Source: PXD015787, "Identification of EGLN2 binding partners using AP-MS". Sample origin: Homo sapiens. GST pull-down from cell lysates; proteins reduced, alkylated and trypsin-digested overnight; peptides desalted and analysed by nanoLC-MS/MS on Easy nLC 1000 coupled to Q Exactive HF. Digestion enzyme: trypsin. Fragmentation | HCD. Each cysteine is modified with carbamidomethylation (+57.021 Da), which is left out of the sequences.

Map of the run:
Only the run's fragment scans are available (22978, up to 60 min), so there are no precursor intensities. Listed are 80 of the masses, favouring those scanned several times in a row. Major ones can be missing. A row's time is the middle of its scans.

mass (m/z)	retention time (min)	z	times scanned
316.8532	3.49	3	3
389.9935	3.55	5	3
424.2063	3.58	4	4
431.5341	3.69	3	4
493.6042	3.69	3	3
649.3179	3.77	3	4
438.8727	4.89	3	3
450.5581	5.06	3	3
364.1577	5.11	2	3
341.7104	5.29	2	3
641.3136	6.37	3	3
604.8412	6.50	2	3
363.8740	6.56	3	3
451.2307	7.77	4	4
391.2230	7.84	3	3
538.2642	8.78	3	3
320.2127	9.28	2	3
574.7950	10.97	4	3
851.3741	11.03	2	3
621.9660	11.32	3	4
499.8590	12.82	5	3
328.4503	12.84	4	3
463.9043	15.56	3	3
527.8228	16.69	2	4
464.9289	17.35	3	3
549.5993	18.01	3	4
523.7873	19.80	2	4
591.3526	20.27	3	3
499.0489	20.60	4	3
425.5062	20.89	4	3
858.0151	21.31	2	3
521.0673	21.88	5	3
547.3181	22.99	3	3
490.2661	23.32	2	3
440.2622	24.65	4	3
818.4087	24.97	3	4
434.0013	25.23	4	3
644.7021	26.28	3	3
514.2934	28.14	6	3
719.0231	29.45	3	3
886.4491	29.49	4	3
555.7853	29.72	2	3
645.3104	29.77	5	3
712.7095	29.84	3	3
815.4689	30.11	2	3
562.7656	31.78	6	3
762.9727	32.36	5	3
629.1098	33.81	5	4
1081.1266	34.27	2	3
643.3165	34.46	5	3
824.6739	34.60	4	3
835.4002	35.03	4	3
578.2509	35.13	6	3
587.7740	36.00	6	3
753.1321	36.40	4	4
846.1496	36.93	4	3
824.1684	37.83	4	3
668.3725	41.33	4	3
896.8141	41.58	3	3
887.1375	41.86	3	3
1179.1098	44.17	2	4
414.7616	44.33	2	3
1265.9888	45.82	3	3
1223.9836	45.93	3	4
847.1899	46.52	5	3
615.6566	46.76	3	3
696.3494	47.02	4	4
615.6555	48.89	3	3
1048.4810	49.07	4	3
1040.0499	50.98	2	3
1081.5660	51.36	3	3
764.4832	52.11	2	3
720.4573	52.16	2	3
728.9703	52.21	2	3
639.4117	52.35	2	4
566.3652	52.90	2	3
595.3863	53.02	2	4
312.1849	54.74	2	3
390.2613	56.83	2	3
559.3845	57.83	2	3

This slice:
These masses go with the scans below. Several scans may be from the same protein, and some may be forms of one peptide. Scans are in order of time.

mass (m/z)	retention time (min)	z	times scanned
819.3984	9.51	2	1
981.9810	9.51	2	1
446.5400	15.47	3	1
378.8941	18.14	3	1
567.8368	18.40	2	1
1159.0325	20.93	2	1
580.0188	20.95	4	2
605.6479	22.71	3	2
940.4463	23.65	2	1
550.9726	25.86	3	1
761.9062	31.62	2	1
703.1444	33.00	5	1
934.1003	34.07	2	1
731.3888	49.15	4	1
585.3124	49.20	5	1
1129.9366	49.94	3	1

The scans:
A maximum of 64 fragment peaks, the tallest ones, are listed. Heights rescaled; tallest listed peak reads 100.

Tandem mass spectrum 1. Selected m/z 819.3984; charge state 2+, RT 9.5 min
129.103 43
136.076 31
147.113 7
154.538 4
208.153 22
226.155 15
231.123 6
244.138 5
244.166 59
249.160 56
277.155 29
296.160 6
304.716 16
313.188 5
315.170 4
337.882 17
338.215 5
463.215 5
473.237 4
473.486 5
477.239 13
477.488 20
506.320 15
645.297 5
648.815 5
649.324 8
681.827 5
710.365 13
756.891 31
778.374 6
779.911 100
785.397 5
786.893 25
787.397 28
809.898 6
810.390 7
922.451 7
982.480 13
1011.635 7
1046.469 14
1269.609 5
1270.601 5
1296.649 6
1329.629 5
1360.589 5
Peptide call: no peptide assigned

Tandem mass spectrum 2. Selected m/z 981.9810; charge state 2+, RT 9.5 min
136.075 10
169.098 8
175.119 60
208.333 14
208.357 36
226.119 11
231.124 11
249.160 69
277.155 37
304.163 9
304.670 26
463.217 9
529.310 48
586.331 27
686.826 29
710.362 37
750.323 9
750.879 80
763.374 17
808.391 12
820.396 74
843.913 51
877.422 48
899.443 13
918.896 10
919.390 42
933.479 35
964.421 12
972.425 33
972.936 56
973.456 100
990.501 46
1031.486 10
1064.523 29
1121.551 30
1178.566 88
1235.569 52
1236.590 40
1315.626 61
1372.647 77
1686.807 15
Peptide call: unassigned

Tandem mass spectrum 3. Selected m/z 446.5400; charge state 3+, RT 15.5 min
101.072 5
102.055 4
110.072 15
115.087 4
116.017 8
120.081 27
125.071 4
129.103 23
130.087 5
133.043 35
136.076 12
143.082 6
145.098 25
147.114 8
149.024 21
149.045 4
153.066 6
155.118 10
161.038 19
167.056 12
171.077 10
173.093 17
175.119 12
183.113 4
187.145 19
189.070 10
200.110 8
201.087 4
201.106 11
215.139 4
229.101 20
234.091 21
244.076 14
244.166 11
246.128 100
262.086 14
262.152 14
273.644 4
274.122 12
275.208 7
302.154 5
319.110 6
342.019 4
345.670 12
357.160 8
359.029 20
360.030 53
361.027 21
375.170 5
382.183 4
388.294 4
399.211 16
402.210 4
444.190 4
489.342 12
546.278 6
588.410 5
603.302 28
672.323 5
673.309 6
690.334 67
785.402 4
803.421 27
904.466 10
Peptide call: CICTLSGFHSR
Reliability: very strong, 99%
Assigned peaks: 175.119 y1, 262.152 y2, 399.211 y3, 200.110 y3^2, 546.278 y4, 273.644 y4^2, 603.302 y5, 302.154 y5^2, 690.334 y6, 345.670 y6^2, 803.421 y7, 402.210 y7^2, 904.466 y8, 274.122 b2, 382.183 y3-NH3, 672.323 y6-H2O, 673.309 y6-NH3, 785.402 y7-H2O, 133.043 a1, 246.128 a2, 187.145 internal TL-CO, 215.139 internal TL, 234.091 internal CT-CO, 244.076 internal CT-H2O, 262.086 internal CT, 357.160 internal ICT-H2O, 375.170 internal ICT, 110.072 immonium H, 120.081 immonium F

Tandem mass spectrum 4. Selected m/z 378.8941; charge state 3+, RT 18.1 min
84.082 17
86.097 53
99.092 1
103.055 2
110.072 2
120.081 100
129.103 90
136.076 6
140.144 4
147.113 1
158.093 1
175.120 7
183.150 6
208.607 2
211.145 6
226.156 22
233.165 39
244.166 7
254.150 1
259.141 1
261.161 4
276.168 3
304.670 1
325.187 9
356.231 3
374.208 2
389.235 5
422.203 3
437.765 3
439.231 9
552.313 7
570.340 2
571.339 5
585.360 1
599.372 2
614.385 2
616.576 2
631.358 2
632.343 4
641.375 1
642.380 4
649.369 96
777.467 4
Peptide call: FLPKPLYTR
Reliability: very strong, 99%
Assigned peaks: 175.120 y1, 276.168 y2, 439.231 y3, 552.313 y4, 649.369 y5, 325.187 y5^2, 777.467 y6, 389.235 y6^2, 437.765 y7^2, 261.161 b2, 158.093 y1-NH3, 259.141 y2-NH3, 422.203 y3-NH3, 631.358 y5-H2O, 632.343 y5-NH3, 233.165 a2, 183.150 internal LP-CO, 211.145 internal LP, 226.156 internal PK, 374.208 internal PLY, 84.082 immonium K-NH3, 86.097 immonium L/I, 120.081 immonium F, 136.076 immonium Y

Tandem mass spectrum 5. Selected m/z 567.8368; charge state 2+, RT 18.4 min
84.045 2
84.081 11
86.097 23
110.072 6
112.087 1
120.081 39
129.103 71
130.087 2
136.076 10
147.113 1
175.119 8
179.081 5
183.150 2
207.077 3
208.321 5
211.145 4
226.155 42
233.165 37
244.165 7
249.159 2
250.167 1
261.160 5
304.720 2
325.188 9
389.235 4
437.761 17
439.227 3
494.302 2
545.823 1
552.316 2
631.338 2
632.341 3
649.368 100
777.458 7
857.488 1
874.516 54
The same neutral mass as scan 4, at another charge and at about the same time. Recurring here: scan 4's y1, y3, y4, y5, y5^2, y6, y6^2 and y7^2.
Peptide call: FLPKPLYTR
Reliability: very strong, 99%
Assigned peaks: 175.119 y1, 439.227 y3, 552.316 y4, 649.368 y5, 325.188 y5^2, 777.458 y6, 389.235 y6^2, 874.516 y7, 437.761 y7^2, 494.302 y8^2, 261.160 b2, 632.341 y5-NH3, 857.488 y7-NH3, 233.165 a2, 183.150 internal LP-CO, 211.145 internal LP, 226.155 internal PK, 84.081 immonium K-NH3, 86.097 immonium L/I, 112.087 immonium R-NH3, 120.081 immonium F, 136.076 immonium Y

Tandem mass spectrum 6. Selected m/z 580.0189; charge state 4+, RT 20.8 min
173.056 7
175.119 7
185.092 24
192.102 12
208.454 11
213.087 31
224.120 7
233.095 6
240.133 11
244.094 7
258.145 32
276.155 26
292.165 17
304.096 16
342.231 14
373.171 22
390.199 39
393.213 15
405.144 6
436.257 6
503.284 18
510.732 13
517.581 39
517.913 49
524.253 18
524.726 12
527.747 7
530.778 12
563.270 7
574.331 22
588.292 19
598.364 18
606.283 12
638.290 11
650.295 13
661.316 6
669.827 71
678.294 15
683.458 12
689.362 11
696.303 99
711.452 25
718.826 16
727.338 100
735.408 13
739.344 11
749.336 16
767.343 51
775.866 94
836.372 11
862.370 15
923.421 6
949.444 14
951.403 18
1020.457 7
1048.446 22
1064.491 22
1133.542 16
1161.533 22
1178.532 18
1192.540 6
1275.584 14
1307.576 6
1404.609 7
Peptide call: KYTMGDAPDYDRSQWLNEK
Reliability: very strong, 99%
Assigned peaks: 276.155 y2, 390.199 y3, 503.284 y4, 689.362 y5, 530.778 y8^2, 588.292 y9^2, 669.827 y10^2, 727.338 y11^2, 775.866 y12^2, 517.581 y12^3, 292.165 b2, 393.213 b3, 524.253 b4, 696.303 b6, 767.343 b7, 258.145 y2-H2O, 373.171 y3-NH3, 661.316 y10-NH3^2, 718.826 y11-NH3^2, 563.270 b5-H2O, 678.294 b6-H2O, 749.336 b7-H2O, 739.344 a7, 173.056 internal GD, 185.092 internal PD-CO, 213.087 internal PD, 233.095 internal TM, 244.094 internal NE, 304.096 internal MGD, 405.144 internal TMGD, 517.913 y12^3 M+1

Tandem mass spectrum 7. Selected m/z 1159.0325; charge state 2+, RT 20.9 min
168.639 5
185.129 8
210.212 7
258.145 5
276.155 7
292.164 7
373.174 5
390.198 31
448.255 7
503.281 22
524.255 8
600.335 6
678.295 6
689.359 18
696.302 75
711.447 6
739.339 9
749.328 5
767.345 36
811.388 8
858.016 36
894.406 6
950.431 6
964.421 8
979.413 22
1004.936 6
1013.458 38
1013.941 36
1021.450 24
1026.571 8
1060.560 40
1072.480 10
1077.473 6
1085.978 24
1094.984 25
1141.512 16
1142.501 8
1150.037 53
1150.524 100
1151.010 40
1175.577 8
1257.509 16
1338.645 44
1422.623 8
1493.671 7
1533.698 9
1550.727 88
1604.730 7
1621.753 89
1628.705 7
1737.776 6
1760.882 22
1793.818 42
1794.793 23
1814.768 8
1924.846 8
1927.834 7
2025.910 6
Same neutral mass as scan 6, in a different charge state and at about the same time. Recurring here: that scan's b2, b4, b6, b7, y2, y3, y4 and y5.
Peptide call: KYTMGDAPDYDRSQWLNEK
Reliability: very strong, 99%
Assigned peaks: 276.155 y2, 390.198 y3, 503.281 y4, 689.359 y5, 1060.560 y8, 1175.577 y9, 1338.645 y10, 1550.727 y12, 1621.753 y13, 811.388 y13^2, 1793.818 y15, 1924.846 y16, 2025.910 y17, 1013.458 y17^2, 1094.984 y18^2, 292.164 b2, 524.255 b4, 696.302 b6, 767.345 b7, 979.413 b9, 1142.501 b10, 1257.509 b11, 1628.705 b14, 1814.768 b15, 1927.834 b16, 964.421 b16^2, 1021.450 b17^2, 1085.978 b18^2, 258.145 y2-H2O, 373.174 y3-NH3, 1533.698 y12-NH3, 1604.730 y13-NH3, 1004.936 y17-NH3^2, 678.295 b6-H2O, 749.328 b7-H2O, 1077.473 b18-NH3^2, 739.339 a7, 1150.037 parent-H2O^2, 1150.524 parent-NH3^2

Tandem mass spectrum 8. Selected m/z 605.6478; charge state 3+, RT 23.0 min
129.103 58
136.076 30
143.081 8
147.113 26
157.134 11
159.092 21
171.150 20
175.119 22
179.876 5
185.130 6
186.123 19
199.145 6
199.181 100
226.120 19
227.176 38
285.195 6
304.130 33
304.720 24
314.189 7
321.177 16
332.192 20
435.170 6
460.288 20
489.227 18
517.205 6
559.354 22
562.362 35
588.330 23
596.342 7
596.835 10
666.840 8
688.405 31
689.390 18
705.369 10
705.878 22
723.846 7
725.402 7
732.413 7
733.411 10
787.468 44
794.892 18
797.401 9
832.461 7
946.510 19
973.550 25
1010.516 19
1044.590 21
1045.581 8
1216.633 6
Peptide call: unidentified

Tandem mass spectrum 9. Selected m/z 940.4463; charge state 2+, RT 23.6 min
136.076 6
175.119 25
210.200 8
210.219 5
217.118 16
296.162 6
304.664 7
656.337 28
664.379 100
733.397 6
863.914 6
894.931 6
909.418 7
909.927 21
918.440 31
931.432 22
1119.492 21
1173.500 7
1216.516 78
Peptide call: no confident match

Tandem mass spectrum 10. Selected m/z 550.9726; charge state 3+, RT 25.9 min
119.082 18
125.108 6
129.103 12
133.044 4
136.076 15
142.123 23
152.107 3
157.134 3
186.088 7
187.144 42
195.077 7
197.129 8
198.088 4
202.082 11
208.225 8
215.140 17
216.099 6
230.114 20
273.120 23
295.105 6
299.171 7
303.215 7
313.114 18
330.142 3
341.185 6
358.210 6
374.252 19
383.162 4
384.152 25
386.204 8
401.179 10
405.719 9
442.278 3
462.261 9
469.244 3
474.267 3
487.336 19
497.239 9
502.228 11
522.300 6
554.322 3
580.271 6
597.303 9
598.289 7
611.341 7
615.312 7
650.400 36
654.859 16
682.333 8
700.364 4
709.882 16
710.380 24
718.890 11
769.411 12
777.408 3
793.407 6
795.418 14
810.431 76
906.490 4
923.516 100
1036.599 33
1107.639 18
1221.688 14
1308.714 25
Peptide call: ITQSNAILCYIARK
Reliability: very strong, 99%
Assigned peaks: 303.215 y2, 374.252 y3, 487.336 y4, 650.400 y5, 810.431 y6, 405.719 y6^2, 923.516 y7, 462.261 y7^2, 1036.599 y8, 1107.639 y9, 554.322 y9^2, 1221.688 y10, 611.341 y10^2, 1308.714 y11, 654.859 y11^2, 718.890 y12^2, 769.411 y13^2, 215.140 b2, 615.312 b6, 129.103 y1-H2O, 793.407 y6-NH3, 906.490 y7-NH3, 709.882 y12-H2O^2, 197.129 b2-H2O, 597.303 b6-H2O, 598.289 b6-NH3, 710.380 b7-H2O, 187.144 a2, 186.088 internal NA, 198.088 internal QS-H2O, 202.082 internal SN, 216.099 internal QS, 230.114 internal TQ, 273.120 internal SNA, 299.171 internal NAI, 330.142 internal QSN, 386.204 internal SNAI, 401.179 internal QSNA, 133.044 immonium C(cam), 136.076 immonium Y

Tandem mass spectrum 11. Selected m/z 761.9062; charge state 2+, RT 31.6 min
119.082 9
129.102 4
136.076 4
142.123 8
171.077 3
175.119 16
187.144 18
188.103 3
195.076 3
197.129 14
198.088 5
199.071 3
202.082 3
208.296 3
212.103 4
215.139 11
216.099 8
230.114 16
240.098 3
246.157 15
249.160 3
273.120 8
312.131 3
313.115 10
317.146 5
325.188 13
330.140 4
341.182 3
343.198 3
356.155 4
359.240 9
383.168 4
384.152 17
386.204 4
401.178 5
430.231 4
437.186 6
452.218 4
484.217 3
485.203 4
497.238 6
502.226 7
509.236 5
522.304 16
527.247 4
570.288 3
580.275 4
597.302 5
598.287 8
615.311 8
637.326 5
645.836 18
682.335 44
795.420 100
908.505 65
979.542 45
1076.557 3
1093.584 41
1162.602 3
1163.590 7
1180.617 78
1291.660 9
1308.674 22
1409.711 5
Compared with scan 10, this peptide measures about 128.10 Da lighter. Shared peaks include that scan's b2 and b6. Shifted by that mass: that scan's y2 to 175.119 (y1 here), y3 to 246.157 (y2 here), y4 to 359.240 (y3 here), y5 to 522.304 (y4 here), y6 to 682.335 (y5 here).
Peptide call: ITQSNAILCYIAR
Reliability: very strong, 99%
Assigned peaks: 175.119 y1, 246.157 y2, 359.240 y3, 522.304 y4, 682.335 y5, 795.420 y6, 908.505 y7, 979.542 y8, 1093.584 y9, 1180.617 y10, 1308.674 y11, 1409.711 y12, 215.139 b2, 343.198 b3, 430.231 b4, 615.311 b6, 1076.557 y9-NH3, 1162.602 y10-H2O, 1163.590 y10-NH3, 1291.660 y11-NH3, 645.836 y11-H2O^2, 197.129 b2-H2O, 325.188 b3-H2O, 527.247 b5-NH3, 597.302 b6-H2O, 598.287 b6-NH3, 187.144 a2, 188.103 internal QS-CO, 198.088 internal QS-H2O, 202.082 internal SN, 212.103 internal TQ-H2O, 216.099 internal QS, 230.114 internal TQ, 273.120 internal SNA, 312.131 internal QSN-H2O, 317.146 internal TQS, 330.140 internal QSN, 386.204 internal SNAI, 401.178 internal QSNA, 437.186 internal LCY, 136.076 immonium Y

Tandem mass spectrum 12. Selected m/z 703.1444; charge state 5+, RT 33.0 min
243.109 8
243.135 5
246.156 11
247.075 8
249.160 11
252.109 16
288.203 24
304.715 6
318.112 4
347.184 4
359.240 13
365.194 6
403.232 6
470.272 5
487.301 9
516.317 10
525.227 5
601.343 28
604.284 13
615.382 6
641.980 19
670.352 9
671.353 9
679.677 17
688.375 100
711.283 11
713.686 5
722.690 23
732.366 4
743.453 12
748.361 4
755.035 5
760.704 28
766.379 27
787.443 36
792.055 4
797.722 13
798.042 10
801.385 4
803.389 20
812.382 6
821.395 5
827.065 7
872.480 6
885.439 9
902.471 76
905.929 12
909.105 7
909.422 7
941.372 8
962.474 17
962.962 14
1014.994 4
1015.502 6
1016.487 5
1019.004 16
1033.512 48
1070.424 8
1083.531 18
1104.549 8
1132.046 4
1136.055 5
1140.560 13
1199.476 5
Peptide call: HNLCGETEEEKIRVDILENQAMDVSNQLAR
Reliability: very strong, 99%
Assigned peaks: 246.156 y2, 359.240 y3, 487.301 y4, 601.343 y5, 688.375 y6, 787.443 y7, 902.471 y8, 1033.512 y9, 1104.549 y10, 252.109 b2, 365.194 b3, 525.227 b4, 711.283 b6, 941.372 b8, 1070.424 b9, 1199.476 b10, 905.929 b15^2, 604.284 b15^3, 962.474 b16^2, 641.980 b16^3, 1019.004 b17^2, 679.677 b17^3, 1083.531 b18^2, 722.690 b18^3, 1140.560 b19^2, 760.704 b19^3, 803.389 b20^3, 827.065 b21^3, 470.272 y4-NH3, 671.353 y6-NH3, 885.439 y8-NH3, 1015.502 y9-H2O, 1016.487 y9-NH3, 347.184 b3-H2O, 1132.046 b19-NH3^2, 243.109 internal NQ, 243.135 internal LE, 247.075 internal MD, 318.112 internal AMD

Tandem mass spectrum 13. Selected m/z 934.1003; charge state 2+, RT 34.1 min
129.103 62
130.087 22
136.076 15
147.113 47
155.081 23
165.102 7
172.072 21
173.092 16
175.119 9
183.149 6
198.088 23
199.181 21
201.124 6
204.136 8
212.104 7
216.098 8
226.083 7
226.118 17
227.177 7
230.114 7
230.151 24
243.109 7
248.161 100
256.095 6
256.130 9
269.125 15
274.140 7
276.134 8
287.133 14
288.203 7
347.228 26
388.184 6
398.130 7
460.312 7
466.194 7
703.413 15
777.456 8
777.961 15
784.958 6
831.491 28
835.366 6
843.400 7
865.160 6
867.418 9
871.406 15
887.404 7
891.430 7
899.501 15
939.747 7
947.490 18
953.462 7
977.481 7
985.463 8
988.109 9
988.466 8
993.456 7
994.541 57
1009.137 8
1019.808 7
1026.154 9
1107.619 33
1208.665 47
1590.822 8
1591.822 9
Peptide call: not identified

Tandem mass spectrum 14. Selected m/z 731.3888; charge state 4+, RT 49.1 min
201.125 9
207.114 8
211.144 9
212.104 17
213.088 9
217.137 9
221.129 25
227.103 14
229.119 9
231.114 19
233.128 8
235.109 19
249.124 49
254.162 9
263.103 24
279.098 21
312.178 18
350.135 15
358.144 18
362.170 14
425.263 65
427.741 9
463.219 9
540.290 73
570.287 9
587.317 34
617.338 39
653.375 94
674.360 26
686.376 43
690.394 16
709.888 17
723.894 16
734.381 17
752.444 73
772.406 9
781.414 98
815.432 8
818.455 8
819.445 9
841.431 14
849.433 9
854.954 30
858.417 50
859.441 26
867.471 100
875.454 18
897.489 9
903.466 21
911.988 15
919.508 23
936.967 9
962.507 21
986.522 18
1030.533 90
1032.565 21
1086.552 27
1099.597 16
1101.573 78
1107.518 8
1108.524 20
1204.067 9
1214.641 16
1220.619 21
Peptide call: RPWFVGDKITFVDFLAYDVLDLHR
Reliability: very strong, 99%
Assigned peaks: 312.178 y2, 425.263 y3, 540.290 y4, 653.375 y5, 752.444 y6, 867.471 y7, 1030.533 y8, 1101.573 y9, 254.162 b2, 587.317 b4, 686.376 b5, 986.522 b8, 1099.597 b9, 674.360 b11^2, 723.894 b12^2, 781.414 b13^2, 854.954 b14^2, 903.466 y15-H2O^2, 570.287 b4-NH3, 772.406 b13-H2O^2, 201.125 internal LD-CO, 207.114 internal AY-CO, 221.129 internal TF-CO, 229.119 internal LD, 231.114 internal TF-H2O, 235.109 internal AY, 249.124 internal TF, 263.103 internal DF, 279.098 internal YD, 350.135 internal AYD, 362.170 internal FVD, 463.219 internal TFVD

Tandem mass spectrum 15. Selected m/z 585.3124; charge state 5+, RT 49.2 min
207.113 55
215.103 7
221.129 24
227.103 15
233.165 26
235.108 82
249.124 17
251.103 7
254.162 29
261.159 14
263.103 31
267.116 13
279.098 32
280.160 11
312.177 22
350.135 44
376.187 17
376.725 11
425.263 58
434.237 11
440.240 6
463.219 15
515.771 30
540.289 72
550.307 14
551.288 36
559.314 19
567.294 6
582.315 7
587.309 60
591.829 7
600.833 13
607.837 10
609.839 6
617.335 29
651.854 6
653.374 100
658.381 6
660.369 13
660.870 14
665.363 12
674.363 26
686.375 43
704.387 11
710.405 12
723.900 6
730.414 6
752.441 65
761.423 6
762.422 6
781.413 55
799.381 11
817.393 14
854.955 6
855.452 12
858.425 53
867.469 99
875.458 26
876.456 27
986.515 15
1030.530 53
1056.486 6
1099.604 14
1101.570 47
Same neutral mass as scan 14, in a different charge state and at about the same time. The peaks in common include scan 14's y2, y3, y4, y5, y6, y7, y8 and y9.
Peptide call: RPWFVGDKITFVDFLAYDVLDLHR
Reliability: very strong, 99%
Assigned peaks: 312.177 y2, 425.263 y3, 540.289 y4, 653.374 y5, 752.441 y6, 376.725 y6^2, 867.469 y7, 434.237 y7^2, 1030.530 y8, 515.771 y8^2, 1101.570 y9, 551.288 y9^2, 607.837 y10^2, 254.162 b2, 440.240 b3, 587.309 b4, 686.375 b5, 858.425 b7, 986.515 b8, 1099.604 b9, 550.307 b9^2, 600.833 b10^2, 674.363 b11^2, 723.900 b12^2, 781.413 b13^2, 854.955 b14^2, 591.829 b10-H2O^2, 665.363 b11-H2O^2, 559.314 a4, 658.381 a5, 207.113 internal AY-CO, 215.103 internal VD, 221.129 internal TF-CO, 233.165 internal FL-CO, 235.108 internal AY, 249.124 internal TF, 251.103 internal YD-CO, 261.159 internal FL, 263.103 internal DF, 279.098 internal YD, 350.135 internal AYD, 376.187 internal DFL, 463.219 internal TFVD, 855.452 b14^2 M+1

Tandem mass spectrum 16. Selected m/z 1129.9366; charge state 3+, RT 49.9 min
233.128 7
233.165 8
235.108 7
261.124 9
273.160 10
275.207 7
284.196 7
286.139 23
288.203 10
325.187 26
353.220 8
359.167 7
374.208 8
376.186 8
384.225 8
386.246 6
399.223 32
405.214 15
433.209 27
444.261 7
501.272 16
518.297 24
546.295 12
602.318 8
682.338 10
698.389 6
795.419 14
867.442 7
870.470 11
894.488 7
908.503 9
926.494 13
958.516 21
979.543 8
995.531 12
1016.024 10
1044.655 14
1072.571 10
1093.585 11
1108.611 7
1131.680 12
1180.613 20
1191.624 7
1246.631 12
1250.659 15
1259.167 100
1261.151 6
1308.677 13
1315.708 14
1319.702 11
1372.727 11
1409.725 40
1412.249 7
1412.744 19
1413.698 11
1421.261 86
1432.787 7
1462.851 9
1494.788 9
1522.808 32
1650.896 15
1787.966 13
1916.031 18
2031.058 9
Peptide call: LGLDFPNLPYLIDGAHKITQSNAILCYIAR selected as M+1
Reliability: very strong, 99%
Assigned peaks: 682.338 y5, 795.419 y6, 908.503 y7, 979.543 y8, 1093.585 y9, 1180.613 y10, 1308.677 y11, 1409.725 y12, 1522.808 y13, 1650.896 y14, 1787.966 y15, 894.488 y15^2, 1916.031 y17, 958.516 y17^2, 2031.058 y18, 1016.024 y18^2, 1072.571 y19^2, 1259.167 y22^2, 1315.708 y23^2, 1372.727 y24^2, 1421.261 y25^2, 1494.788 y26^2, 284.196 b3, 399.223 b4, 546.295 b5, 870.470 b8, 1250.659 y22-NH3^2, 1412.249 y25-H2O^2, 1412.744 y25-NH3^2, 518.297 a5, 233.128 internal PY-CO, 261.124 internal PY, 286.139 internal GLD, 325.187 internal PNL, 374.208 internal LPY, 376.186 internal LDF, 433.209 internal GLDF, 602.318 internal PYLID, 698.389 internal PNLPYL

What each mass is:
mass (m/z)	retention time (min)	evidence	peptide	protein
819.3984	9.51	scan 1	not assigned	-
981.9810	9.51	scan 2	not assigned	-
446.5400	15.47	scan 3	CICTLSGFHSR	CIAO1
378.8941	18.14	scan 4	FLPKPLYTR	GSTM4
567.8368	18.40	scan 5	FLPKPLYTR	GSTM4
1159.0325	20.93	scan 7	KYTMGDAPDYDRSQWLNEK	GSTM4 (or a close relative)
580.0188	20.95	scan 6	KYTMGDAPDYDRSQWLNEK	GSTM4 (or a close relative)
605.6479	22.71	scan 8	not assigned	-
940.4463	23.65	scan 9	not assigned	-
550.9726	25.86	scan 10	ITQSNAILCYIARK	GSTM4 (or a close relative)
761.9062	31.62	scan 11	ITQSNAILCYIAR	GSTM4 (or a close relative)
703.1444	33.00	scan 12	HNLCGETEEEKIRVDILENQAMDVSNQLAR	GSTM4
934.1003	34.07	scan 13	not assigned	-
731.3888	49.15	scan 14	RPWFVGDKITFVDFLAYDVLDLHR	GSTM4
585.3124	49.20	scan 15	RPWFVGDKITFVDFLAYDVLDLHR	GSTM4
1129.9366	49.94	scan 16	LGLDFPNLPYLIDGAHKITQSNAILCYIAR selected as M+1	GSTM4 (or a close relative)

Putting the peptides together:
- Scans 4, 5, 6, 7, 10, 11, 12, 14, 15 and 16: 7 peptides of Glutathione S-transferase Mu 4 (GSTM4, Q03013). These scans cover residues 32-50, 53-113, 145-168 and 203-211 of its 218 residues. 4 of the peptides could also come from a close relative.